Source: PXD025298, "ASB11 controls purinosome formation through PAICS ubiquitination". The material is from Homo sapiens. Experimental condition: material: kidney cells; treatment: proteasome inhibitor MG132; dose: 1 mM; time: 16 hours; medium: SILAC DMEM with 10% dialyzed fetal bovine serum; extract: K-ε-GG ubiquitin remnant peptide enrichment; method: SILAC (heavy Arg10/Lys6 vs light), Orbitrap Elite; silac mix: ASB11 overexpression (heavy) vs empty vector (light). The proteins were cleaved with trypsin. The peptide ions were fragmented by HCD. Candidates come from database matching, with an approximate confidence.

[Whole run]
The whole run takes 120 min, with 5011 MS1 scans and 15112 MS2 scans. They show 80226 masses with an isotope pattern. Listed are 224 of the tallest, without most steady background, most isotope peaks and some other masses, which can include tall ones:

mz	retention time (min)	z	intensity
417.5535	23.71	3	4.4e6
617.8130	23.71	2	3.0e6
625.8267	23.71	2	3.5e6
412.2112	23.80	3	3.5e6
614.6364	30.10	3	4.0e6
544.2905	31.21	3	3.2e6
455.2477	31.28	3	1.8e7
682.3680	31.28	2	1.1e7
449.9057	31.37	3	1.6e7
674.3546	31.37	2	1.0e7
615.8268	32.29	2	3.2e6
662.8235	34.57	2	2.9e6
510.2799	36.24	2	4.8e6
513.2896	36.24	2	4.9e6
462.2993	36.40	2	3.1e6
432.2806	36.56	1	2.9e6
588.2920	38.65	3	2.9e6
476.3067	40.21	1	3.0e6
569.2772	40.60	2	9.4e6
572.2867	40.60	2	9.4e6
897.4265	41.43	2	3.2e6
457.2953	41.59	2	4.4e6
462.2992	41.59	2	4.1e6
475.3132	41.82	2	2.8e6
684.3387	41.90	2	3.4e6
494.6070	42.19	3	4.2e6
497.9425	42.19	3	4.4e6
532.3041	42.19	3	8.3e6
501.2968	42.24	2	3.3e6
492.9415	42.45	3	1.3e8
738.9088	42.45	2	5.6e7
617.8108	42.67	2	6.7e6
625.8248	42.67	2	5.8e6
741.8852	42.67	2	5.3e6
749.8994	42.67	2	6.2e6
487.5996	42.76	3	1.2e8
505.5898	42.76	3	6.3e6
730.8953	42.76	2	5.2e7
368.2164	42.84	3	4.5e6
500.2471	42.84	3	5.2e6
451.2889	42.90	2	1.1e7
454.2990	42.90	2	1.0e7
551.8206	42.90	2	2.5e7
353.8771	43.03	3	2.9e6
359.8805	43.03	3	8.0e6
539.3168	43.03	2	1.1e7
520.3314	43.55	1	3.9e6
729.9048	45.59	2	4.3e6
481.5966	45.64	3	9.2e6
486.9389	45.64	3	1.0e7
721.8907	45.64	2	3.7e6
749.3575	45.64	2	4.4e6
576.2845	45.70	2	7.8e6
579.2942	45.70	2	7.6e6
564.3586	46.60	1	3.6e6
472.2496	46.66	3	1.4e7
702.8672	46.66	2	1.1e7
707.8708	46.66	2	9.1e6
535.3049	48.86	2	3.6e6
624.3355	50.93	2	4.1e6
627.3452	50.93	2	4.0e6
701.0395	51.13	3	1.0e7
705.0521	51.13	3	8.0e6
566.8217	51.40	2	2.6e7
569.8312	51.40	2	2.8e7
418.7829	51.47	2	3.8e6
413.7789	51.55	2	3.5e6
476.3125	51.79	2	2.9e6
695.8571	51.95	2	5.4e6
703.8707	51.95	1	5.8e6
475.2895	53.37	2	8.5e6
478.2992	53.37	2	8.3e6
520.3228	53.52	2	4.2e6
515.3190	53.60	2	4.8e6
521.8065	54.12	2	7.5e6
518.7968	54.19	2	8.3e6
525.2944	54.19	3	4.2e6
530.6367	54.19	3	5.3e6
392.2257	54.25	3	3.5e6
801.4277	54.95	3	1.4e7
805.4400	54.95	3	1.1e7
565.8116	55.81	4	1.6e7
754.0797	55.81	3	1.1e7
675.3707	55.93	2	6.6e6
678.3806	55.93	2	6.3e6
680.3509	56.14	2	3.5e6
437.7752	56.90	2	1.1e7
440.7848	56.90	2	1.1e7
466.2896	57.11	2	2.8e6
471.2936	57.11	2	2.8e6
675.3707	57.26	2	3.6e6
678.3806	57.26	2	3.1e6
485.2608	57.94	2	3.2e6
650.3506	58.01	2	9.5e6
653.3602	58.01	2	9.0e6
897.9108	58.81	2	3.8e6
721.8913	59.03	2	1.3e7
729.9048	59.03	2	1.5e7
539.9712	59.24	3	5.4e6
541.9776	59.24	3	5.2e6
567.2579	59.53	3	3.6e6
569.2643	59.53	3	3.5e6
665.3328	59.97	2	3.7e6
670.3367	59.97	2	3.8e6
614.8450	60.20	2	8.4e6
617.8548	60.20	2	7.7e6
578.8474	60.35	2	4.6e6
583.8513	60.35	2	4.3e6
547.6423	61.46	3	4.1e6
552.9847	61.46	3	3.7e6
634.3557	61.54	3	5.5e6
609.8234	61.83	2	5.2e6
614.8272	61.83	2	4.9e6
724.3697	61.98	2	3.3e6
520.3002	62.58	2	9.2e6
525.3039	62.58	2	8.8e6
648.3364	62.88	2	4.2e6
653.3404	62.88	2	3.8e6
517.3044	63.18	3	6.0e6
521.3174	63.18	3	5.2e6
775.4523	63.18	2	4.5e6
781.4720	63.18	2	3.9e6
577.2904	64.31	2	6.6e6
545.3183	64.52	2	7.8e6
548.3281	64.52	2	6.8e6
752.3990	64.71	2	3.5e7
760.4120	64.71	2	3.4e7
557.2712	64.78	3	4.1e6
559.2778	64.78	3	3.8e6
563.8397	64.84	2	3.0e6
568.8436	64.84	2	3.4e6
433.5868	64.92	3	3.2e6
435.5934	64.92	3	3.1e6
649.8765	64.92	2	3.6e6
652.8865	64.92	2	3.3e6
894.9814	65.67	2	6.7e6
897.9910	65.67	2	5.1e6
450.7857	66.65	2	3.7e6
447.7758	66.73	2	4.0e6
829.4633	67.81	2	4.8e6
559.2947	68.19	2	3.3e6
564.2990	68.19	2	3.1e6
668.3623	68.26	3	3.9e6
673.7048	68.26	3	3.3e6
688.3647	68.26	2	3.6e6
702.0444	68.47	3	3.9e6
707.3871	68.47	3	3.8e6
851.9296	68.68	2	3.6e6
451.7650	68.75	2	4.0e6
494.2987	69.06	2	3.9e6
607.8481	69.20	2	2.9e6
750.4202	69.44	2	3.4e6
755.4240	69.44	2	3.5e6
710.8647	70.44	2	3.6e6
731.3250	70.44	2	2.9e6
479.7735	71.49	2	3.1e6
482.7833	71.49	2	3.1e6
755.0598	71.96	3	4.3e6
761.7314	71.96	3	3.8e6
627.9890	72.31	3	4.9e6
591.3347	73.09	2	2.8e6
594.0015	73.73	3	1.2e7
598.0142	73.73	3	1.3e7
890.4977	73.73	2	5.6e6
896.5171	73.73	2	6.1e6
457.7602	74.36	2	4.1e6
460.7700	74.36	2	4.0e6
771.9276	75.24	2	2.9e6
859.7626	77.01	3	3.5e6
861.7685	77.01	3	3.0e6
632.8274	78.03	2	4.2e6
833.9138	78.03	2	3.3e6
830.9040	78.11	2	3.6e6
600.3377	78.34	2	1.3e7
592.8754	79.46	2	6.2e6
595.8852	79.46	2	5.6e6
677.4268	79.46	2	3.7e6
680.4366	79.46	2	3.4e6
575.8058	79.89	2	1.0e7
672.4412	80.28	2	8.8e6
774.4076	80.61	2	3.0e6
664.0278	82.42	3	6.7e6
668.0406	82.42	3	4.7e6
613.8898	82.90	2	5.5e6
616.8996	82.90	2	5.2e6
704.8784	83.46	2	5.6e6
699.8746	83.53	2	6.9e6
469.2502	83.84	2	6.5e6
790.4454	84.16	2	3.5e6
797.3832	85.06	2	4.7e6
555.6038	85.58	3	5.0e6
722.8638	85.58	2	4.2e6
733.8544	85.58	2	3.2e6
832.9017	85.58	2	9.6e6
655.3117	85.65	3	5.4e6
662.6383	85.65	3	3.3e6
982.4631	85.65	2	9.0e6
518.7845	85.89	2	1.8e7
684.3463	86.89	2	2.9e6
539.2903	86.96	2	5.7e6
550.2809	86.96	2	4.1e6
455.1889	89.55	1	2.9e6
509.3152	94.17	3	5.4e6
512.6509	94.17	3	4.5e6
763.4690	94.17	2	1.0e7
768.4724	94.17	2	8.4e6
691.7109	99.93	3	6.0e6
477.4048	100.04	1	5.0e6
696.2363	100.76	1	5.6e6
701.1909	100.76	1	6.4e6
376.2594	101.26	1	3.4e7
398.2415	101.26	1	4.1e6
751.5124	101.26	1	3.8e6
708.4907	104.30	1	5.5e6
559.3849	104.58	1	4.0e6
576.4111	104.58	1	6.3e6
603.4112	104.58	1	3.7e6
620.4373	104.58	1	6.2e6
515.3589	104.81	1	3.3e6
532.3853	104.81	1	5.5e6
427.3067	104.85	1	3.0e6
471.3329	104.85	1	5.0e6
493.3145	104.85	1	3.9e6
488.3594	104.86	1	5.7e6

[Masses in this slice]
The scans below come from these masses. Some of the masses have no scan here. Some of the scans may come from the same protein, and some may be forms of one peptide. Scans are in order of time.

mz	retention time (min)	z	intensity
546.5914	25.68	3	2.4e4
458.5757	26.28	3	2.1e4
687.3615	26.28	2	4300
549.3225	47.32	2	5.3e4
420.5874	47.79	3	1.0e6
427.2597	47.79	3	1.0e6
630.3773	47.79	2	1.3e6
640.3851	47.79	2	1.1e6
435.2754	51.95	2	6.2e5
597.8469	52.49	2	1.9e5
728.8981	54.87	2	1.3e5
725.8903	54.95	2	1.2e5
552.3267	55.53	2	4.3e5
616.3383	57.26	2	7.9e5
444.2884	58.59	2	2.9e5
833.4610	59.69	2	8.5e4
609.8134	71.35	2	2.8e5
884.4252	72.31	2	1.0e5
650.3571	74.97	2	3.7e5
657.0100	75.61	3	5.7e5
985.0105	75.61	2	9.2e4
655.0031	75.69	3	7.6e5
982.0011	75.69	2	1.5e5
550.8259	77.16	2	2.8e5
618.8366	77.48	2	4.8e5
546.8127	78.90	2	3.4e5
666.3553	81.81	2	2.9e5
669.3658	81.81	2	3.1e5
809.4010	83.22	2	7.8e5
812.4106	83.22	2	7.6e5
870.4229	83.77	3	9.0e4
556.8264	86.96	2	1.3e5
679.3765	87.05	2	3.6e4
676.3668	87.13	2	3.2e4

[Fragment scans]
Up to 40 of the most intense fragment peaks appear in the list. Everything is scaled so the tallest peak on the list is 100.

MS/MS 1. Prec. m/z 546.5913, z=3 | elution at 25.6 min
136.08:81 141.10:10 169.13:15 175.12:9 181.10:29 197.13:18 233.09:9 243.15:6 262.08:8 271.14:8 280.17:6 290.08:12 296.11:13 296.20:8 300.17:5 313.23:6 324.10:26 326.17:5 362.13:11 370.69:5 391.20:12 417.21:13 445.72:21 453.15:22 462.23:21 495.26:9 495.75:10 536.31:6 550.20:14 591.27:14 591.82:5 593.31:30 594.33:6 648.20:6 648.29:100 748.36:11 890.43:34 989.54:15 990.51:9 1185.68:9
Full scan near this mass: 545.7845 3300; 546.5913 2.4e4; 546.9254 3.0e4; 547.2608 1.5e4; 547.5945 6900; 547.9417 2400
Fragment matches: 175.12 is y1+ +R; 391.20 is y3+ +SE; 462.23 is y4+ +A; 591.27 is y5+ +E; 648.29 is y6+ +G; 890.43 is y7+ +K[+114.0429]; 445.72 is y7++; 495.26 is y8++ +V; 593.31 is y10++ +PV; 324.10 is b2+ +YC[+57.0215]; 453.15 is b3+ +E; 550.20 is b4+ +P; 296.11 is a2+; 169.13 is internal PV-CO; 197.13 is internal PV; 262.08 is internal C[+57.0215]E-CO; 290.08 is internal C[+57.0215]E; 296.20 is internal PVV; 300.17 is internal K[+114.0429]G; 326.17 is internal EPV; 136.08 is immonium Y; 495.75 is y8++ isotope
Rank 1: YC[+57.0215]EPVVK[+114.0429]GEASER
Assignment confidence: very strong, 99%

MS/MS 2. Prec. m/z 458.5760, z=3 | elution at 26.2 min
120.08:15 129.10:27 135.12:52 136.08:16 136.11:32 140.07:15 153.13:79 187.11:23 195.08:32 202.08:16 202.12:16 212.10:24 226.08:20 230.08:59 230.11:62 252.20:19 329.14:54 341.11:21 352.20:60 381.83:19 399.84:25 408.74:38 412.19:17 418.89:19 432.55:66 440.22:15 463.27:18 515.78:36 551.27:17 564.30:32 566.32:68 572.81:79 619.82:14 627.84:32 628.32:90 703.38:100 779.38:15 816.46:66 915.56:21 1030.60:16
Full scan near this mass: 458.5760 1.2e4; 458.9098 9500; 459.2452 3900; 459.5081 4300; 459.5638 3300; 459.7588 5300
Fragment matches: 153.13 is y1+ +K[+6.0201]; 252.20 is y2+ +V; 566.32 is y5+ +AEN; 703.38 is y6+ +H; 352.20 is y6++; 816.46 is y7+ +L; 408.74 is y7++; 515.78 is y9++ +DV; 572.81 is y10++ +N; 230.11 is b2+ +TQ; 440.22 is b8++; 135.12 is y1-H2O+; 136.11 is y1-NH3+; 564.30 is y10-NH3++; 627.84 is y11-H2O++; 628.32 is y11-NH3++; 212.10 is b2-H2O+; 202.12 is a2+; 202.08 is internal ND-CO; 230.08 is internal ND; 329.14 is internal NDV
Rank 1: TQNDVLHAENVK[+6.0201]
Assignment confidence: very strong, 99%

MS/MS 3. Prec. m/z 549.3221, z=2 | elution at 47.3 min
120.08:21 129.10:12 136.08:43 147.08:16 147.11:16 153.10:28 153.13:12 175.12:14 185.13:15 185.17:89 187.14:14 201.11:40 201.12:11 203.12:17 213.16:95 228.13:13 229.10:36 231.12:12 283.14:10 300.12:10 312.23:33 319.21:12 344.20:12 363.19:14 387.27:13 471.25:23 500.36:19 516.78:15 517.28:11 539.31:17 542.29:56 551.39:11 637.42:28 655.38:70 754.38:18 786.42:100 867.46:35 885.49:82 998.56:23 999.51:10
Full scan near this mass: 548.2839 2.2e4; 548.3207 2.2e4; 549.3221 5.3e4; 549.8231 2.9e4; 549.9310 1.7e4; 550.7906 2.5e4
Fragment matches: 185.13 is y1+ +R[+10.0083]; 471.25 is y4+ +AQS; 542.29 is y5+ +A; 655.38 is y6+ +L; 786.42 is y7+ +M; 885.49 is y8+ +V; 998.56 is y9+ +L; 213.16 is b2+ +VL; 312.23 is b3+ +V; 185.17 is a2+; 203.12 is internal VM-CO; 231.12 is internal VM; 344.20 is internal LVM
Rank 1: VLVMLAAQSR[+10.0083]
Assignment confidence: very strong, 99%

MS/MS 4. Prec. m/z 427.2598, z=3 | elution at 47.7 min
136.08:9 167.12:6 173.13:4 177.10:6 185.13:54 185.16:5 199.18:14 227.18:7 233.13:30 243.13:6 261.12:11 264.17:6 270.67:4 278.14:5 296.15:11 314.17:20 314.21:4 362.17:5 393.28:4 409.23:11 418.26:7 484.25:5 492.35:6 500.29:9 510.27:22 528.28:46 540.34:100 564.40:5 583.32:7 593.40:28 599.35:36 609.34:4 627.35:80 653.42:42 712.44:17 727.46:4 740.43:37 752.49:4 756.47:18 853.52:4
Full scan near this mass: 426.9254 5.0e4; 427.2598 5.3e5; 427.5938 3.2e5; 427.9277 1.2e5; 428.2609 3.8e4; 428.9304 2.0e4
Fragment matches: 185.13 is y1+ +R[+10.0083]; 314.17 is y2+ +E; 540.34 is y4+ +LI; 270.67 is y4++; 653.42 is y5+ +I; 752.49 is y6+ +V; 264.17 is b2+ +R[+10.0083]P; 528.28 is b4+ +YT; 627.35 is b5+ +V; 740.43 is b6+ +I; 853.52 is b7+ +L; 167.12 is y1-H2O+; 500.29 is y8-NH3++; 510.27 is b4-H2O+; 609.34 is b5-H2O+; 418.26 is b7-H2O++; 599.35 is a5+; 712.44 is a6+; 199.18 is internal IL-CO; 227.18 is internal IL; 233.13 is internal PY-CO; 243.13 is internal IE; 261.12 is internal PY; 314.21 is internal TVI; 362.17 is internal PYT; 136.08 is immonium Y
Rank 1: R[+10.0083]PYTVILIER[+10.0083]
Assignment confidence: very strong, 99%

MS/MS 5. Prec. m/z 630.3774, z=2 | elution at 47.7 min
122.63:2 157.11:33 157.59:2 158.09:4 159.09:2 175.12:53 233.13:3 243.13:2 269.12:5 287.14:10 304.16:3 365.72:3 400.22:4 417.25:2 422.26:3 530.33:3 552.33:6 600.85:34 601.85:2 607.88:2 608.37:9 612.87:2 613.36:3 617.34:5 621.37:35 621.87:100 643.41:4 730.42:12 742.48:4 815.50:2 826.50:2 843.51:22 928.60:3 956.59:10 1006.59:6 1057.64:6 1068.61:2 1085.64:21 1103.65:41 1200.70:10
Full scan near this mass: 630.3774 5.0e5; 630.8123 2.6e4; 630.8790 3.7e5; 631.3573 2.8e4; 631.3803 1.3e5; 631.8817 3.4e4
Fragment matches: 175.12 is y1+ +R; 304.16 is y2+ +E; 417.25 is y3+ +I; 530.33 is y4+ +L; 643.41 is y5+ +I; 742.48 is y6+ +V; 1006.59 is y8+ +YT; 1103.65 is y9+ +P; 552.33 is y9++; 617.34 is b5+; 730.42 is b6+ +I; 365.72 is b6++; 843.51 is b7+ +L; 422.26 is b7++; 956.59 is b8+ +I; 1085.64 is b9+ +E; 157.11 is y1-H2O+; 158.09 is y1-NH3+; 287.14 is y2-NH3+; 400.22 is y3-NH3+; 1068.61 is b9-NH3+; 815.50 is a7+; 928.60 is a8+; 1057.64 is a9+; 621.37 is p-H2O++; 621.87 is p-NH3++; 243.13 is internal IE
Rank 1: RPYTVILIER
Assignment confidence: very strong, 99%

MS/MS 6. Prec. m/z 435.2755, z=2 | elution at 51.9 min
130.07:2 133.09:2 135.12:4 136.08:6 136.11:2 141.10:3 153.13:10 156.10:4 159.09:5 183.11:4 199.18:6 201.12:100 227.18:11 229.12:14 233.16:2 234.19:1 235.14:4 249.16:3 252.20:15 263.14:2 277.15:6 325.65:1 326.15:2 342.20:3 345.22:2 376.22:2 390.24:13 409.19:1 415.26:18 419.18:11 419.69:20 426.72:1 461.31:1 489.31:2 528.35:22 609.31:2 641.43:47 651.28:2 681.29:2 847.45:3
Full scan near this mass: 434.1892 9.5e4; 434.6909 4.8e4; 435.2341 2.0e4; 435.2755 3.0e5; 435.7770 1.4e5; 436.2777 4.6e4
Fragment matches: 153.13 is y1+ +K[+6.0201]; 252.20 is y2+ +V; 415.26 is y3+ +Y; 528.35 is y4+ +L; 641.43 is y5+ +I; 229.12 is b2+ +DI; 342.20 is b3+ +I; 135.12 is y1-H2O+; 136.11 is y1-NH3+; 234.19 is y2-H2O+; 201.12 is a2+; 199.18 is internal II-CO; 227.18 is internal II; 235.14 is internal YV-CO; 249.16 is internal LY-CO; 263.14 is internal YV; 277.15 is internal LY; 376.22 is internal LYV; 390.24 is internal ILY; 489.31 is internal ILYV; 136.08 is immonium Y
Rank 1: DIILYVK[+6.0201]
Assignment confidence: very strong, 99%

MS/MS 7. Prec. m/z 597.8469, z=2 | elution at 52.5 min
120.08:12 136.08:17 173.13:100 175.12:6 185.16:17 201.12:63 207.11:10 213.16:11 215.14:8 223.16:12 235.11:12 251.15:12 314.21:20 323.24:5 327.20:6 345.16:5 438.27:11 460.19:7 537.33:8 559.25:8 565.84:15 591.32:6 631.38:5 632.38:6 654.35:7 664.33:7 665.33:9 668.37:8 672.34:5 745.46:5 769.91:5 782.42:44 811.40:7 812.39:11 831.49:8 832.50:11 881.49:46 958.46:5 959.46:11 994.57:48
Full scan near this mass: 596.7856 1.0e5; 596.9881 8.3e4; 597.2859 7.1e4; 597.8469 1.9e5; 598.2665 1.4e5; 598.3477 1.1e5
Fragment matches: 323.24 is y3+ +VAK[+6.0201]; 438.27 is y4+ +D; 537.33 is y5+ +V; 668.37 is y6+ +M; 782.42 is y7+ +N; 881.49 is y8+ +V; 994.57 is y9+ +I; 201.12 is b2+ +TV; 314.21 is b3+ +I; 173.13 is a2+; 185.16 is internal VI-CO; 213.16 is internal VI; 327.20 is internal IVN; 345.16 is internal VNM; 460.19 is internal NMVD
Rank 1: TVIVNMVDVAK[+6.0201]
Assignment confidence: very strong, 99%

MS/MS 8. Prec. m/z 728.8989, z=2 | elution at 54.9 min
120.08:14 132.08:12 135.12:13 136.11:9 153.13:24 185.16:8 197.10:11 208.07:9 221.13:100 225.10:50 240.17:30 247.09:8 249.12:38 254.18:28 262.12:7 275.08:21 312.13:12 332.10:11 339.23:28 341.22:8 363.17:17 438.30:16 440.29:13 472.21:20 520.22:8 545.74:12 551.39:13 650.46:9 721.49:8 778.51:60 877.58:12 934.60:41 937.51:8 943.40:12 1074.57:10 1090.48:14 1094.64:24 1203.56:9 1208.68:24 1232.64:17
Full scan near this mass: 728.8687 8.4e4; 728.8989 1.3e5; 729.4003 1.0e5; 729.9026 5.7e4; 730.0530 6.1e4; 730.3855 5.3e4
Fragment matches: 153.13 is y1+ +K[+6.0201]; 240.17 is y2+ +S; 339.23 is y3+ +V; 438.30 is y4+ +V; 551.39 is y5+ +L; 650.46 is y6+ +V; 721.49 is y7+ +A; 778.51 is y8+ +G; 877.58 is y9+ +V; 934.60 is y10+ +G; 1094.64 is y11+ +C[+57.0215]; 1208.68 is y12+ +N; 249.12 is b2+ +TF; 363.17 is b3+ +N; 135.12 is y1-H2O+; 136.11 is y1-NH3+; 221.13 is a2+; 247.09 is internal NC[+57.0215]-CO; 262.12 is internal FN; 275.08 is internal NC[+57.0215]; 332.10 is internal NC[+57.0215]G; 341.22 is internal GAVL; 120.08 is immonium F
Rank 1: TFNC[+57.0215]GVGAVLVVSK[+6.0201]
Assignment confidence: very strong, 99%

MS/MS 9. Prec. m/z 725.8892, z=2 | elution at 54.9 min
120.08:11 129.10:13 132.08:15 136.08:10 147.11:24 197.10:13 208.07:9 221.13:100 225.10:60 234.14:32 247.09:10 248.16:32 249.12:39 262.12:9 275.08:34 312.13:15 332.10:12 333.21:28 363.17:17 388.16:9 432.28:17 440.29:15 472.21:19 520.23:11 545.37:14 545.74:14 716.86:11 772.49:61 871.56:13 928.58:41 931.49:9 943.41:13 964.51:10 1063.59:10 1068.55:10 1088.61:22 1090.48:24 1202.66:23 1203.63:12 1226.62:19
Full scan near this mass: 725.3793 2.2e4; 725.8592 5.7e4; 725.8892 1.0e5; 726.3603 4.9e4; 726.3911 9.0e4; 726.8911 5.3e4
Relative to scan 8, the neutral mass is about 6.02 Da lighter. The peaks in common include that scan's b2+ and b3+. Shifted by that mass: scan 8's y1+ to 147.11, y2+ to 234.14, y3+ to 333.21, y4+ to 432.28, y5+ to 545.37.
Fragment matches: 147.11 is y1+ +K; 234.14 is y2+ +S; 333.21 is y3+ +V; 432.28 is y4+ +V; 545.37 is y5+ +L; 772.49 is y8+ +GAV; 871.56 is y9+ +V; 928.58 is y10+ +G; 1088.61 is y11+ +C[+57.0215]; 1202.66 is y12+ +N; 249.12 is b2+ +TF; 363.17 is b3+ +N; 129.10 is y1-H2O+; 221.13 is a2+; 247.09 is internal NC[+57.0215]-CO; 262.12 is internal FN; 275.08 is internal NC[+57.0215]; 332.10 is internal NC[+57.0215]G; 120.08 is immonium F
Rank 1: TFNC[+57.0215]GVGAVLVVSK
Assignment confidence: very strong, 99%

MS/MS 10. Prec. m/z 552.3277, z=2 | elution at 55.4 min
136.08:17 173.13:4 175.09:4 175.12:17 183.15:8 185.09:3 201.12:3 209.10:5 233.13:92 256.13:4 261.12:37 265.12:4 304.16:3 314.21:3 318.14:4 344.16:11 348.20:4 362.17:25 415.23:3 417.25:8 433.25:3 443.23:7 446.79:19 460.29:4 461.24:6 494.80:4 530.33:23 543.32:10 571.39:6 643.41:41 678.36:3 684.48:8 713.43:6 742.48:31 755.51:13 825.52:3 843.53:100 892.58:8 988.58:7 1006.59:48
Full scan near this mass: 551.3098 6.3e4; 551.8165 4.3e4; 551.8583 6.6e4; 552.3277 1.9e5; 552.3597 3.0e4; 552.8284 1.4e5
Relative to scan 5, this peptide measures about 156.10 Da lighter. Recurring here: scan 5's y1+, y2+, y3+, y4+, y5+, y6+ and y8+. Shifted by that mass: that scan's b5+ to 461.24 (b4+ here).
Fragment matches: 175.12 is y1+ +R; 304.16 is y2+ +E; 417.25 is y3+ +I; 530.33 is y4+ +L; 643.41 is y5+ +I; 742.48 is y6+ +V; 843.53 is y7+ +T; 1006.59 is y8+ +Y; 261.12 is b2+ +PY; 362.17 is b3+ +T; 461.24 is b4+ +V; 825.52 is y7-H2O+; 988.58 is y8-H2O+; 494.80 is y8-H2O++; 344.16 is b3-H2O+; 443.23 is b4-H2O+; 233.13 is a2+; 433.25 is a4+; 543.32 is p-H2O++; 173.13 is internal TV-CO; 201.12 is internal TV; 265.12 is internal YT; 314.21 is internal TVI; 136.08 is immonium Y
Rank 1: PYTVILIER
Assignment confidence: very strong, 99%

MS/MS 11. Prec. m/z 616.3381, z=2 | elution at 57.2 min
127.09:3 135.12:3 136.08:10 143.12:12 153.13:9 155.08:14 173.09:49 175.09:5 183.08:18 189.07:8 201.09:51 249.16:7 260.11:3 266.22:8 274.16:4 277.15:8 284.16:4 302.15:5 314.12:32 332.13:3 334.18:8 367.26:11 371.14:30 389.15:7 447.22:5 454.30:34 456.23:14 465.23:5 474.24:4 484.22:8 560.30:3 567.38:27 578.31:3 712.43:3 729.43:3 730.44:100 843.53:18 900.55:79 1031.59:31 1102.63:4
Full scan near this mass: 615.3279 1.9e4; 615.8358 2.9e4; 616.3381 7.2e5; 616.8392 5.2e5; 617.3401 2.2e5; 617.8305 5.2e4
Fragment matches: 153.13 is y1+ +K[+6.0201]; 266.22 is y2+ +L; 367.26 is y3+ +T; 454.30 is y4+ +S; 567.38 is y5+ +I; 730.44 is y6+ +Y; 843.53 is y7+ +I; 900.55 is y8+ +G; 1031.59 is y9+ +M; 1102.63 is y10+ +A; 201.09 is b2+ +EA; 332.13 is b3+ +M; 389.15 is b4+ +G; 135.12 is y1-H2O+; 712.43 is y6-H2O+; 183.08 is b2-H2O+; 314.12 is b3-H2O+; 371.14 is b4-H2O+; 484.22 is b5-H2O+; 173.09 is a2+; 189.07 is internal MG; 249.16 is internal IY-CO; 260.11 is internal AMG; 277.15 is internal IY; 302.15 is internal MGI; 334.18 is internal GIY; 465.23 is internal YIST; 136.08 is immonium Y
Rank 1: EAMGIYISTLK[+6.0201]
Assignment confidence: very strong, 99%

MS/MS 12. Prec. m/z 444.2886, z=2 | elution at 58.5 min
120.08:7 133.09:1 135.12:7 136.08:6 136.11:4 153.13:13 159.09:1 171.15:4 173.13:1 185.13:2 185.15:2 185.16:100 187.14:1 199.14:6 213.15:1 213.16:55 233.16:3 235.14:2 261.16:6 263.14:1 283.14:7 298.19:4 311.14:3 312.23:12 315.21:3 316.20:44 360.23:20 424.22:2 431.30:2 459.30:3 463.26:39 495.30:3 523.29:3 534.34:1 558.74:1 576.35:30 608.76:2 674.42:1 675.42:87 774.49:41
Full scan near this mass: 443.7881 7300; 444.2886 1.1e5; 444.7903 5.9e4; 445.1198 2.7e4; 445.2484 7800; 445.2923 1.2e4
Fragment matches: 153.13 is y1+ +K[+6.0201]; 316.20 is y2+ +Y; 463.26 is y3+ +F; 576.35 is y4+ +L; 675.42 is y5+ +V; 774.49 is y6+ +V; 213.16 is b2+ +IV; 312.23 is b3+ +V; 135.12 is y1-H2O+; 136.11 is y1-NH3+; 298.19 is y2-H2O+; 185.16 is a2+; 171.15 is internal VV-CO; 199.14 is internal VV; 233.16 is internal LF-CO; 261.16 is internal LF; 283.14 is internal FY-CO; 311.14 is internal FY; 360.23 is internal VLF; 424.22 is internal LFY; 459.30 is internal VVLF; 523.29 is internal VLFY; 120.08 is immonium F; 136.08 is immonium Y
Rank 1: IVVLFYK[+6.0201]
Assignment confidence: very strong, 99%

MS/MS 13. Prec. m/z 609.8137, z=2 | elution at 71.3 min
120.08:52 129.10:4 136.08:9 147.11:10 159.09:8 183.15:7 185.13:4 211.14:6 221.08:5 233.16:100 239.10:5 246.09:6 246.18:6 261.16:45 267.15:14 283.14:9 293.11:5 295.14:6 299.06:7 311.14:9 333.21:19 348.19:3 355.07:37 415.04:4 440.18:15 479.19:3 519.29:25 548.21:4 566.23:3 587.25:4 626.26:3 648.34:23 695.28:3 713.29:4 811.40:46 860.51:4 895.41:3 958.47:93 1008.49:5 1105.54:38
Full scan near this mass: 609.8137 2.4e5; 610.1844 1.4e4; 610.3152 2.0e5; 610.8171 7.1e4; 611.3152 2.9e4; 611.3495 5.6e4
Fragment matches: 147.11 is y1+ +K; 246.18 is y2+ +V; 333.21 is y3+ +S; 519.29 is y4+ +W; 648.34 is y5+ +E; 811.40 is y6+ +Y; 958.47 is y7+ +F; 1105.54 is y8+ +F; 261.16 is b2+ +IF; 129.10 is y1-H2O+; 233.16 is a2+; 267.15 is internal FF-CO; 283.14 is internal FY-CO; 293.11 is internal YE; 295.14 is internal FF; 311.14 is internal FY; 440.18 is internal FYE; 479.19 is internal YEW; 566.23 is internal YEWS; 587.25 is internal FFYE; 626.26 is internal FYEW; 120.08 is immonium F; 136.08 is immonium Y; 159.09 is immonium W
Rank 1: IFFYEWSVK
Assignment confidence: very strong, 99%

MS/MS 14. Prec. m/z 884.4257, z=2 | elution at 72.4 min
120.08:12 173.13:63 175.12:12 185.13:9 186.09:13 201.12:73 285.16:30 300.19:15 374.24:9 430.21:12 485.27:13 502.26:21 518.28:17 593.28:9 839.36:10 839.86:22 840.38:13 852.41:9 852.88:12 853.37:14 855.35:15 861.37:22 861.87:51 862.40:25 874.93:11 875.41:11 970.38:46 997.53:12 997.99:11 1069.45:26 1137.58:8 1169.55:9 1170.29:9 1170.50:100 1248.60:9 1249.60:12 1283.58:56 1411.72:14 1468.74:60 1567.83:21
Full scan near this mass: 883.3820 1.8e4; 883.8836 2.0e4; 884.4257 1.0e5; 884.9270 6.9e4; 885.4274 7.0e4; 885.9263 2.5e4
Fragment matches: 185.13 is y1+ +R[+10.0083]; 430.21 is y4+ +GGM; 855.35 is y7+ +MMY; 970.38 is y8+ +D; 1069.45 is y9+ +V; 1170.50 is y10+ +T; 1283.58 is y11+ +I; 201.12 is b2+ +TV; 300.19 is b3+ +V; 485.27 is b5+ +GQ; 173.13 is a2+; 875.41 is p-H2O++; 186.09 is internal GQ; 285.16 is internal VGQ
Rank 1: TVVGQITVDMMYGGMR[+10.0083]
Assignment confidence: very strong, 99%

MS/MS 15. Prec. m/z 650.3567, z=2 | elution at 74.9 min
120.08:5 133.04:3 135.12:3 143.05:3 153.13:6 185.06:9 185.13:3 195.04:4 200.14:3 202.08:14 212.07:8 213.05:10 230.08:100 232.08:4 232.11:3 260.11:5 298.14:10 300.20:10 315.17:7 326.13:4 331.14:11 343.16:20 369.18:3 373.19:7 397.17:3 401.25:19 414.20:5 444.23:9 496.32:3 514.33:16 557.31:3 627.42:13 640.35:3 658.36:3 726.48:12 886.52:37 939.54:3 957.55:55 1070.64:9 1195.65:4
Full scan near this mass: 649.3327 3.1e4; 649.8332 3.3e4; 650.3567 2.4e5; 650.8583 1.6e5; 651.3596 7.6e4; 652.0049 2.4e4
Fragment matches: 153.13 is y1+ +K[+6.0201]; 300.20 is y2+ +F; 401.25 is y3+ +T; 514.33 is y4+ +L; 627.42 is y5+ +I; 726.48 is y6+ +V; 886.52 is y7+ +C[+57.0215]; 957.55 is y8+ +A; 1070.64 is y9+ +I; 230.08 is b2+ +DN; 343.16 is b3+ +I; 414.20 is b4+ +A; 135.12 is y1-H2O+; 496.32 is y4-H2O+; 939.54 is y8-H2O+; 212.07 is b2-H2O+; 213.05 is b2-NH3+; 326.13 is b3-NH3+; 397.17 is b4-NH3+; 202.08 is a2+; 315.17 is a3+; 185.13 is internal IA; 232.08 is internal AC[+57.0215]; 232.11 is internal C[+57.0215]V-CO; 260.11 is internal C[+57.0215]V; 331.14 is internal AC[+57.0215]V; 373.19 is internal C[+57.0215]VI; 444.23 is internal IAC[+57.0215]V; 120.08 is immonium F; 133.04 is immonium C(cam)
Rank 1: DNIAC[+57.0215]VILTFK[+6.0201]
Assignment confidence: very strong, 99%

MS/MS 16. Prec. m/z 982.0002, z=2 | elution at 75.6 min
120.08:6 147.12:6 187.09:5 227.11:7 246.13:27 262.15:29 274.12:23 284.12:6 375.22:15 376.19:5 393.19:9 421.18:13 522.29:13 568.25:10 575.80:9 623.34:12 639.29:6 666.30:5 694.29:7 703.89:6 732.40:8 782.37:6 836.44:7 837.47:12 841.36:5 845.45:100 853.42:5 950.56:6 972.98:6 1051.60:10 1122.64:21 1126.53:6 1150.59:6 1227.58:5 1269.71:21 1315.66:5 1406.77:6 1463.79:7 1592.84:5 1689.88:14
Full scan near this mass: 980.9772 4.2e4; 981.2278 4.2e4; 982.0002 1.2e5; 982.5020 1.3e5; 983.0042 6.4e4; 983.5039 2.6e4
Fragment matches: 375.22 is y3+ +IDK; 522.29 is y4+ +F; 623.34 is y5+ +T; 837.47 is y7+ +TL; 950.56 is y8+ +I; 1051.60 is y9+ +T; 1122.64 is y10+ +A; 1269.71 is y11+ +F; 1406.77 is y12+ +H; 703.89 is y12++; 1463.79 is y13+ +G; 732.40 is y13++; 1592.84 is y14+ +E; 1689.88 is y15+ +P; 845.45 is y15++; 274.12 is b2+ +SW; 694.29 is b6+; 841.36 is b7+ +F; 1126.53 is b10+ +ATI; 1227.58 is b11+ +T; 836.44 is y15-H2O++; 666.30 is a6+; 284.12 is internal PEG; 376.19 is internal FID; 421.18 is internal PEGH; 568.25 is internal PEGHF; 639.29 is internal PEGHFA
Rank 1: SWPEGHFATITLTFIDK
Assignment confidence: very strong, 99%

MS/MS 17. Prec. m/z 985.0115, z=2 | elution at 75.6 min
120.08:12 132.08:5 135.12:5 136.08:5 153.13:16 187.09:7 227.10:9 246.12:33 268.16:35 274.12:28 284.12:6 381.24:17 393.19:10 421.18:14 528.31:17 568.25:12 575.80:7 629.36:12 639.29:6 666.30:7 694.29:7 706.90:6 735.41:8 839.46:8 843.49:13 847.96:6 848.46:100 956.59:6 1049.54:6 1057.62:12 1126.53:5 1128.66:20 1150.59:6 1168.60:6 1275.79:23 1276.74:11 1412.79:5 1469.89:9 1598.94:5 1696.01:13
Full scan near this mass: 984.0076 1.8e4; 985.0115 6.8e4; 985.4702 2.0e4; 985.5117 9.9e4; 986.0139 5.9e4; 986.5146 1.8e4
Relative to scan 16, this peptide measures about 6.02 Da heavier. Recurring here: scan 16's b2+, b6+ and b10+. Moved by the same mass: that scan's y3+ to 381.24, y4+ to 528.31, y5+ to 629.36, y7+ to 843.49, y8+ to 956.59.
Fragment matches: 153.13 is y1+ +K[+6.0201]; 268.16 is y2+ +D; 381.24 is y3+ +I; 528.31 is y4+ +F; 629.36 is y5+ +T; 843.49 is y7+ +TL; 956.59 is y8+ +I; 1057.62 is y9+ +T; 1128.66 is y10+ +A; 1412.79 is y12+ +HF; 706.90 is y12++; 735.41 is y13++ +G; 848.46 is y15++ +PE; 274.12 is b2+ +SW; 694.29 is b6+; 1126.53 is b10+; 135.12 is y1-H2O+; 839.46 is y15-H2O++; 246.12 is a2+; 666.30 is a6+; 227.10 is internal PE; 284.12 is internal PEG; 421.18 is internal PEGH; 568.25 is internal PEGHF; 639.29 is internal PEGHFA; 120.08 is immonium F
Rank 1: SWPEGHFATITLTFIDK[+6.0201]
Assignment confidence: very strong, 99%

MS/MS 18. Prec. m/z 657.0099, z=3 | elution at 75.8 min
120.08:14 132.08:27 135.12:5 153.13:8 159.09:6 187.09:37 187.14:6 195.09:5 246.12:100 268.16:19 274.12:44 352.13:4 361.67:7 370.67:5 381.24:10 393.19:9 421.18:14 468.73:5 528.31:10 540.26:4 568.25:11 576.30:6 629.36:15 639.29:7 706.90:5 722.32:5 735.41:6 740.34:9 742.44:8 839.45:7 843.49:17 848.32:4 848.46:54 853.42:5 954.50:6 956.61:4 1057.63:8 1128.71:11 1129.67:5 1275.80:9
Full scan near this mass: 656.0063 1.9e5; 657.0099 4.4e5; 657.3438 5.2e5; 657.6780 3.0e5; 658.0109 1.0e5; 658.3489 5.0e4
Same neutral mass as scan 17, in a different charge state and at about the same time. Recurring here: scan 17's y3+, y4+, y5+, y7+, y9+, y12++, y13++ and y15++.
Fragment matches: 153.13 is y1+ +K[+6.0201]; 268.16 is y2+ +D; 381.24 is y3+ +I; 528.31 is y4+ +F; 629.36 is y5+ +T; 742.44 is y6+ +L; 843.49 is y7+ +T; 1057.63 is y9+ +TI; 706.90 is y12++ +HFA; 735.41 is y13++ +G; 848.46 is y15++ +PE; 274.12 is b2+ +SW; 421.18 is b7++; 135.12 is y1-H2O+; 839.45 is y15-H2O++; 246.12 is a2+; 195.09 is internal GH; 568.25 is internal PEGHF; 639.29 is internal PEGHFA; 120.08 is immonium F; 159.09 is immonium W
Rank 1: SWPEGHFATITLTFIDK[+6.0201]
Assignment confidence: very strong, 99%

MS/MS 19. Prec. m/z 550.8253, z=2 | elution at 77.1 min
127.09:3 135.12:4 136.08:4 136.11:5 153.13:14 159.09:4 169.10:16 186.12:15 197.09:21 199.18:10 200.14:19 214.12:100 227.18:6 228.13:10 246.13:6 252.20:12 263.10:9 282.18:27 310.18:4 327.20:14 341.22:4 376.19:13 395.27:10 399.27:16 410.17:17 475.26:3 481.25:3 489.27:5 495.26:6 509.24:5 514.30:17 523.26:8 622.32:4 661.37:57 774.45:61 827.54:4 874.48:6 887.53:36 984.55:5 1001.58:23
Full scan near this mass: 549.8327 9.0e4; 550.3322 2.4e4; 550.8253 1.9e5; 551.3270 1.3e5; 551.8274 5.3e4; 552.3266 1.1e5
Fragment matches: 153.13 is y1+ +K[+6.0201]; 252.20 is y2+ +V; 399.27 is y3+ +F; 514.30 is y4+ +D; 661.37 is y5+ +F; 774.45 is y6+ +L; 887.53 is y7+ +I; 1001.58 is y8+ +N; 214.12 is b2+ +VN; 327.20 is b3+ +I; 135.12 is y1-H2O+; 136.11 is y1-NH3+; 984.55 is y8-NH3+; 197.09 is b2-NH3+; 310.18 is b3-NH3+; 186.12 is a2+; 199.18 is internal IL-CO; 200.14 is internal NI-CO; 227.18 is internal IL; 228.13 is internal NI; 263.10 is internal FD; 341.22 is internal NIL; 376.19 is internal LFD; 410.17 is internal FDF; 489.27 is internal ILFD; 509.24 is internal FDFV; 523.26 is internal LFDF
Rank 1: VNILFDFVK[+6.0201]
Assignment confidence: very strong, 99%

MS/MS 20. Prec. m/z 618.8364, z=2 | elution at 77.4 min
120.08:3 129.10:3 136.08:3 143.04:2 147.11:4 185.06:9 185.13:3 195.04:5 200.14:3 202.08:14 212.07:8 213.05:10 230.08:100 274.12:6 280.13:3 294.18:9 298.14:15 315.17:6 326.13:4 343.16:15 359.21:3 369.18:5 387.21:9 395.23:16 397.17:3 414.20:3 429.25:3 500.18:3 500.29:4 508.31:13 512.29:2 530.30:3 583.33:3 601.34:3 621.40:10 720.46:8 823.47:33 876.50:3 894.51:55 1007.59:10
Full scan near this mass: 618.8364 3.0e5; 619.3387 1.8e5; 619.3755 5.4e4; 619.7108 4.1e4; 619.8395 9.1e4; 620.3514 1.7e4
Against scan 15, this peptide measures about 63.04 Da lighter. Recurring here: that scan's b2+, b3+ and b4+. Shifted by that mass: that scan's y7+ to 823.47, y8+ to 894.51, y9+ to 1007.59.
Fragment matches: 147.11 is y1+ +K; 294.18 is y2+ +F; 395.23 is y3+ +T; 508.31 is y4+ +L; 621.40 is y5+ +I; 720.46 is y6+ +V; 823.47 is y7+ +C; 894.51 is y8+ +A; 1007.59 is y9+ +I; 230.08 is b2+ +DN; 343.16 is b3+ +I; 414.20 is b4+ +A; 129.10 is y1-H2O+; 876.50 is y8-H2O+; 212.07 is b2-H2O+; 213.05 is b2-NH3+; 326.13 is b3-NH3+; 397.17 is b4-NH3+; 500.18 is b5-NH3+; 202.08 is a2+; 315.17 is a3+; 185.13 is internal IA; 274.12 is internal ACV; 387.21 is internal IACV; 429.25 is internal CVIL; 120.08 is immonium F
Rank 1: DNIACVILTFK
Assignment confidence: very strong, 99%

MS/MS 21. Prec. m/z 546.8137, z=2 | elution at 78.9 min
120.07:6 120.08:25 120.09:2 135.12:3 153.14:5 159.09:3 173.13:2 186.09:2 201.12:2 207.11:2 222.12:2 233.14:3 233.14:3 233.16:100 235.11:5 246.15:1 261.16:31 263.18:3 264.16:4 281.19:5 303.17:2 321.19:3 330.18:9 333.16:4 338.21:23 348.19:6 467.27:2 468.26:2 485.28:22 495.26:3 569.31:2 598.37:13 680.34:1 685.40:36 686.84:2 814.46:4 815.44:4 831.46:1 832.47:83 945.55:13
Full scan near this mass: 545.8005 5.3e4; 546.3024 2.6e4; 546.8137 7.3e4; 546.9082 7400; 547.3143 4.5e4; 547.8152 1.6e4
Fragment matches: 153.14 is y1+ +K[+6.0201]; 281.19 is y2+ +Q; 338.21 is y3+ +G; 485.28 is y4+ +F; 598.37 is y5+ +L; 685.40 is y6+ +S; 832.47 is y7+ +F; 945.55 is y8+ +L; 261.16 is b2+ +FL; 495.26 is b4+ +FS; 135.12 is y1-H2O+; 263.18 is y2-H2O+; 264.16 is y2-NH3+; 321.19 is y3-NH3+; 467.27 is y4-H2O+; 468.26 is y4-NH3+; 814.46 is y7-H2O+; 815.44 is y7-NH3+; 233.16 is a2+; 173.13 is internal SL-CO; 186.09 is internal GQ; 201.12 is internal SL; 207.11 is internal FS-CO; 235.11 is internal FS; 330.18 is internal LFS-H2O; 333.16 is internal FGQ; 348.19 is internal LFS; 120.08 is immonium F
Rank 1: FLFSLFGQK[+6.0201]
Assignment confidence: very strong, 99%

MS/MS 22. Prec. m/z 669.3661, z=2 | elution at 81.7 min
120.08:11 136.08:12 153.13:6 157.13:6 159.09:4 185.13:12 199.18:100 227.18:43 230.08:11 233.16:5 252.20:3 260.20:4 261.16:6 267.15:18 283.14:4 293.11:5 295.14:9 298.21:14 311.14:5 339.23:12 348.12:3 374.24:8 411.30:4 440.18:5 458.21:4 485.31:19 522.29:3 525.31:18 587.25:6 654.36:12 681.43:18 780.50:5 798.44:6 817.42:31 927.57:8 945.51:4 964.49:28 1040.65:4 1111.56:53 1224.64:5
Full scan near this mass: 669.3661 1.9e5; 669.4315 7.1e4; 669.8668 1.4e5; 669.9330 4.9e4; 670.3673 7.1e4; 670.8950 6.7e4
Fragment matches: 153.13 is y1+ +K[+6.0201]; 252.20 is y2+ +V; 339.23 is y3+ +S; 525.31 is y4+ +W; 654.36 is y5+ +E; 817.42 is y6+ +Y; 964.49 is y7+ +F; 1111.56 is y8+ +F; 1224.64 is y9+ +I; 227.18 is b2+ +LI; 374.24 is b3+ +F; 199.18 is a2+; 233.16 is internal IF-CO; 261.16 is internal IF; 267.15 is internal FF-CO; 283.14 is internal FY-CO; 293.11 is internal YE; 295.14 is internal FF; 311.14 is internal FY; 440.18 is internal FYE; 458.21 is internal FFY; 587.25 is internal FFYE; 120.08 is immonium F; 136.08 is immonium Y; 159.09 is immonium W
Rank 1: LIFFYEWSVK[+6.0201]
Assignment confidence: very strong, 99%

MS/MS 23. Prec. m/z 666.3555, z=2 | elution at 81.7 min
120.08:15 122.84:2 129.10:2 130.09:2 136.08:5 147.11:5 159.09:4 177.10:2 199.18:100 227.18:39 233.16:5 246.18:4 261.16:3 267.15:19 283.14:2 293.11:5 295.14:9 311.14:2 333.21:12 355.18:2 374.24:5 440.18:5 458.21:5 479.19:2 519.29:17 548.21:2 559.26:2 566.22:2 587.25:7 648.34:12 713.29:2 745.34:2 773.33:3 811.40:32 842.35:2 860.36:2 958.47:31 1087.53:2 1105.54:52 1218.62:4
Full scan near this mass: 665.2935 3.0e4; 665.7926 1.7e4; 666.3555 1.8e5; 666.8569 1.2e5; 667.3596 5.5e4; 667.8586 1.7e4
Against scan 22, this peptide measures about 6.02 Da lighter. Shared peaks include scan 22's b2+ and b3+. Moved by the same mass: scan 22's y1+ to 147.11, y2+ to 246.18, y3+ to 333.21, y4+ to 519.29, y5+ to 648.34.
Fragment matches: 147.11 is y1+ +K; 246.18 is y2+ +V; 333.21 is y3+ +S; 519.29 is y4+ +W; 648.34 is y5+ +E; 811.40 is y6+ +Y; 958.47 is y7+ +F; 1105.54 is y8+ +F; 1218.62 is y9+ +I; 227.18 is b2+ +LI; 374.24 is b3+ +F; 129.10 is y1-H2O+; 130.09 is y1-NH3+; 1087.53 is y8-H2O+; 199.18 is a2+; 233.16 is internal IF-CO; 261.16 is internal IF; 267.15 is internal FF-CO; 283.14 is internal FY-CO; 293.11 is internal YE; 295.14 is internal FF; 311.14 is internal FY; 440.18 is internal FYE; 458.21 is internal FFY; 479.19 is internal YEW; 566.22 is internal YEWS; 587.25 is internal FFYE; 120.08 is immonium F; 136.08 is immonium Y; 159.09 is immonium W
Rank 1: LIFFYEWSVK
Assignment confidence: very strong, 99%

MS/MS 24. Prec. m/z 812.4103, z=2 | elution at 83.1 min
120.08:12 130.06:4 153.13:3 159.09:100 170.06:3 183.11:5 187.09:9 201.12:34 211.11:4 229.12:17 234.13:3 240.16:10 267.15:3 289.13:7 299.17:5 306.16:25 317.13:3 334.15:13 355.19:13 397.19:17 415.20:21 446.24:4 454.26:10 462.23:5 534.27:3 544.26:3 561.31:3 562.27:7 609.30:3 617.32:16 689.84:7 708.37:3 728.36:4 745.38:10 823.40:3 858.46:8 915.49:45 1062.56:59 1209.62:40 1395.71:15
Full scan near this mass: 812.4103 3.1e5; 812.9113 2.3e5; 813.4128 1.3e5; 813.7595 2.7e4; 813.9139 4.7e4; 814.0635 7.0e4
Fragment matches: 153.13 is y1+ +K[+6.0201]; 240.16 is y2+ +S; 355.19 is y3+ +D; 454.26 is y4+ +V; 617.32 is y5+ +Y; 745.38 is y6+ +Q; 858.46 is y7+ +L; 915.49 is y8+ +G; 1062.56 is y9+ +F; 1209.62 is y10+ +F; 1395.71 is y11+ +W; 229.12 is b2+ +EV; 415.20 is b3+ +W; 562.27 is b4+ +F; 728.36 is y6-NH3+; 689.84 is y11-NH3++; 211.11 is b2-H2O+; 397.19 is b3-H2O+; 544.26 is b4-H2O+; 201.12 is a2+; 534.27 is a4+; 299.17 is internal GLQ; 306.16 is internal WF-CO; 334.15 is internal WF; 446.24 is internal FGLQ; 462.23 is internal GLQY; 120.08 is immonium F; 159.09 is immonium W
Rank 1: EVWFFGLQYVDSK[+6.0201]
Assignment confidence: very strong, 99%

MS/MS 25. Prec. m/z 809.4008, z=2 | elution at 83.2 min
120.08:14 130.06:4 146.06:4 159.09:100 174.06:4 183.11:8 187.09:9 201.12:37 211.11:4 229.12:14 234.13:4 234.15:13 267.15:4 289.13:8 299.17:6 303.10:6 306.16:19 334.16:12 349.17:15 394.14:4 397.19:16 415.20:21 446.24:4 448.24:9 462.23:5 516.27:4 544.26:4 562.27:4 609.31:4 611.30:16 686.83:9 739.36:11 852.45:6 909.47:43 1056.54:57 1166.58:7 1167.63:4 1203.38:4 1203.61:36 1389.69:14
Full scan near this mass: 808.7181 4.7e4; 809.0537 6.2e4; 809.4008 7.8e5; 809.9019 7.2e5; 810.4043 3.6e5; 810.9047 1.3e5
Against scan 24, the neutral mass is about 6.02 Da lighter. Recurring here: that scan's b2+, b3+ and b4+. Shifted by that mass: that scan's y2+ to 234.15, y3+ to 349.17, y4+ to 448.24, y5+ to 611.30, y6+ to 739.36.
Fragment matches: 234.15 is y2+ +SK; 349.17 is y3+ +D; 448.24 is y4+ +V; 611.30 is y5+ +Y; 739.36 is y6+ +Q; 852.45 is y7+ +L; 909.47 is y8+ +G; 1056.54 is y9+ +F; 1203.61 is y10+ +F; 1389.69 is y11+ +W; 229.12 is b2+ +EV; 415.20 is b3+ +W; 562.27 is b4+ +F; 686.83 is y11-NH3++; 211.11 is b2-H2O+; 397.19 is b3-H2O+; 544.26 is b4-H2O+; 201.12 is a2+; 299.17 is internal GLQ; 306.16 is internal WF-CO; 334.16 is internal WF; 446.24 is internal FGLQ; 462.23 is internal GLQY; 120.08 is immonium F; 159.09 is immonium W
Rank 1: EVWFFGLQYVDSK
Assignment confidence: very strong, 99%

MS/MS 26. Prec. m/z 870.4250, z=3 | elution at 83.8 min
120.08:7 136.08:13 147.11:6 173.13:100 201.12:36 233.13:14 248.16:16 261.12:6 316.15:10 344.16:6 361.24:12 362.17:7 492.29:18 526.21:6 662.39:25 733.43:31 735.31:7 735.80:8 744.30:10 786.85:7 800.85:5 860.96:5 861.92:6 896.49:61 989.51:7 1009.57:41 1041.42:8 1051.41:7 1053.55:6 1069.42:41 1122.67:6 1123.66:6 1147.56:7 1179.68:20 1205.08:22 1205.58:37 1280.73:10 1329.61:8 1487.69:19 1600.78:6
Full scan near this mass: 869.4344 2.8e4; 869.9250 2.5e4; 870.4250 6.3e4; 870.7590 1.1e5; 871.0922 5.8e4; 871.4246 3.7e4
Fragment matches: 147.11 is y1+ +K; 248.16 is y2+ +T; 361.24 is y3+ +L; 492.29 is y4+ +M; 662.39 is y6+ +GI; 733.43 is y7+ +A; 896.49 is y8+ +Y; 1009.57 is y9+ +L; 1179.68 is y11+ +GI; 1280.73 is y12+ +T; 989.51 is y18++; 1147.56 is y21++ +GMQ; 1205.08 is y22++ +D; 201.12 is b2+ +TV; 316.15 is b3+ +D; 1069.42 is b10+; 1051.41 is b10-H2O+; 173.13 is a2+; 1041.42 is a10+; 233.13 is internal PY-CO; 261.12 is internal PY; 344.16 is internal TPY-H2O; 362.17 is internal TPY; 136.08 is immonium Y; 1205.58 is y22++ isotope
Rank 1: TVDGMQQEGTPYTGILYAGIMLTK with a sodium ion in place of a proton (+21.982 Da) (unlocalised)
Assignment confidence: strong, 90%

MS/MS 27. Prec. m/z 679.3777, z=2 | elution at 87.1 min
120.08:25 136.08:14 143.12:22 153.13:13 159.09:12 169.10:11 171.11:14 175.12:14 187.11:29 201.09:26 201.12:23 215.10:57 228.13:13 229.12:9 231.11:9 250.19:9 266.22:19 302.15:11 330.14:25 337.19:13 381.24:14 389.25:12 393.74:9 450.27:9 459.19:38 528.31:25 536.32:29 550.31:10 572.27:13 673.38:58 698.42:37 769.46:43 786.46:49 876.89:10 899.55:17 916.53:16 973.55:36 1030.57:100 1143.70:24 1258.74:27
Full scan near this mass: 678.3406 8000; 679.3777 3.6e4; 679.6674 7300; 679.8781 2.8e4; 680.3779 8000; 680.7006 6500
Fragment matches: 153.13 is y1+ +K[+6.0201]; 266.22 is y2+ +L; 381.24 is y3+ +D; 528.31 is y4+ +F; 698.42 is y6+ +GL; 769.46 is y7+ +A; 916.53 is y8+ +F; 973.55 is y9+ +G; 1030.57 is y10+ +G; 215.10 is b2+ +VD; 187.11 is a2+; 143.12 is internal LG-CO; 171.11 is internal LG; 201.12 is internal DL-CO; 228.13 is internal LGG; 229.12 is internal DL; 120.08 is immonium F
Rank 1: VDLGGFAGLFDLK[+6.0201]
Assignment confidence: very strong, 99%

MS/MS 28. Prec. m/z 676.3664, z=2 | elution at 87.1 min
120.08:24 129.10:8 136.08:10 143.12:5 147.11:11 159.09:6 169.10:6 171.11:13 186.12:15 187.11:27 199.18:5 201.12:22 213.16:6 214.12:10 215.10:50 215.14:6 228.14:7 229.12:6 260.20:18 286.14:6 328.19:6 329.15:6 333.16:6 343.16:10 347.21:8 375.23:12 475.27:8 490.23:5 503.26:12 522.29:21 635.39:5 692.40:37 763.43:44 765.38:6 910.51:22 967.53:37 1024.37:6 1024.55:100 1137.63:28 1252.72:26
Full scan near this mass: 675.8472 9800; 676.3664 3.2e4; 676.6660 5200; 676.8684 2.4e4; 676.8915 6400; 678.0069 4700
Compared with scan 27, the neutral mass is about 6.02 Da lighter. Shared peaks include scan 27's b2+. Shifted by that mass: that scan's y1+ to 147.11, y2+ to 260.20, y3+ to 375.23, y4+ to 522.29, y6+ to 692.40.
Fragment matches: 147.11 is y1+ +K; 260.20 is y2+ +L; 375.23 is y3+ +D; 522.29 is y4+ +F; 692.40 is y6+ +GL; 763.43 is y7+ +A; 910.51 is y8+ +F; 967.53 is y9+ +G; 1024.55 is y10+ +G; 1137.63 is y11+ +L; 215.10 is b2+ +VD; 328.19 is b3+ +L; 129.10 is y1-H2O+; 187.11 is a2+; 143.12 is internal LG-CO; 171.11 is internal LG; 201.12 is internal DL-CO; 228.14 is internal LGG; 229.12 is internal DL; 286.14 is internal DLG; 333.16 is internal GGFA; 343.16 is internal DLGG; 120.08 is immonium F
Rank 1: VDLGGFAGLFDLK
Assignment confidence: very strong, 99%

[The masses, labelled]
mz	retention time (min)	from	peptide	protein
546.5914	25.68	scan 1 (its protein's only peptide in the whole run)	YC[+57.0215]EPVVK[+114.0429]GEASER	ORC5 (rests on one peptide)
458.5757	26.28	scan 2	TQNDVLHAENVK[+6.0201]	RDX
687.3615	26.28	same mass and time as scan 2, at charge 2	TQNDVLHAENVK[+6.0201]	RDX
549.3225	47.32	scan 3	VLVMLAAQSR[+10.0083]	TBRG4
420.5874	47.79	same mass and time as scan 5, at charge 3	RPYTVILIER	SBDS
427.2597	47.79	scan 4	R[+10.0083]PYTVILIER[+10.0083]	SBDS
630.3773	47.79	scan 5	RPYTVILIER	SBDS
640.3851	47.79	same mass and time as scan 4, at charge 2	R[+10.0083]PYTVILIER[+10.0083]	SBDS
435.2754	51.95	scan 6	DIILYVK[+6.0201]	BZW1
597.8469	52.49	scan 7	TVIVNMVDVAK[+6.0201]	EIF5
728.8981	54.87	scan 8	TFNC[+57.0215]GVGAVLVVSK[+6.0201]	GART
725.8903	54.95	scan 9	TFNC[+57.0215]GVGAVLVVSK	GART
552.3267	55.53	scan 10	PYTVILIER	SBDS
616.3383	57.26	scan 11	EAMGIYISTLK[+6.0201]	AHSA1
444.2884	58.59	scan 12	IVVLFYK[+6.0201]	BZW1 (or a close relative)
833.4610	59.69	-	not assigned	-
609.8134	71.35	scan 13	IFFYEWSVK	AHSA1
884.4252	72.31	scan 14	TVVGQITVDMMYGGMR[+10.0083]	CS
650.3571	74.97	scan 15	DNIAC[+57.0215]VILTFK[+6.0201]	G6PD
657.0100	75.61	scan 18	SWPEGHFATITLTFIDK[+6.0201]	AHSA1
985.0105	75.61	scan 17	SWPEGHFATITLTFIDK[+6.0201]	AHSA1
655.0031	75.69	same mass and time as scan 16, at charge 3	SWPEGHFATITLTFIDK	AHSA1
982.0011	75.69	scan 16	SWPEGHFATITLTFIDK	AHSA1
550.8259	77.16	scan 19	VNILFDFVK[+6.0201]	EIF5
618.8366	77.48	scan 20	DNIACVILTFK	G6PD
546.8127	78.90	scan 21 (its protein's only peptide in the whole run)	FLFSLFGQK[+6.0201]	AIMP2 (rests on one peptide)
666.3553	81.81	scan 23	LIFFYEWSVK	AHSA1
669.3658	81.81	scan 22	LIFFYEWSVK[+6.0201]	AHSA1
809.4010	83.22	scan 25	EVWFFGLQYVDSK	RDX
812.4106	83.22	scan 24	EVWFFGLQYVDSK[+6.0201]	RDX
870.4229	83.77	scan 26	TVDGMQQEGTPYTGILYAGIMLTK + a sodium ion in place of a proton (+21.982 Da) (site open)	GART
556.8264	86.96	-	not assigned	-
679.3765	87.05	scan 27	VDLGGFAGLFDLK[+6.0201]	GART
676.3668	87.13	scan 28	VDLGGFAGLFDLK	GART

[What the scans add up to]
- Scans 2, 24 and 25: 2 peptides of Radixin (RDX, P35241). These scans cover residues 41-53 and 545-556 of its 583 residues.
- Scans 4, 5 and 10: 2 peptides of Ribosome maturation protein SBDS (SBDS, Q9Y3A5). These scans cover residues 126-135 of its 250 residues.
- Scans 6 and 12: 2 peptides of eIF5-mimic protein 2 (BZW1, Q7L1Q6). These scans cover residues 273-279 and 362-368 of its 419 residues. 1 of the peptides could also come from a close relative.
- Scans 7 and 19: 2 peptides of Eukaryotic translation initiation factor 5 (EIF5, P55010). These scans cover residues 34-44 and 240-248 of its 431 residues.
- Scans 8, 9, 26, 27 and 28: 3 peptides of Trifunctional purine biosynthetic protein adenosine-3 (GART, P22102). These scans cover residues 258-281, 468-480 and 730-743 of its 1010 residues.
- Scans 11, 13, 16, 17, 18, 22 and 23: 4 peptides of Activator of 90 kDa heat shock protein ATPase homolog 1 (AHSA1, O95433). These scans cover residues 77-86, 146-156 and 278-294 of its 338 residues.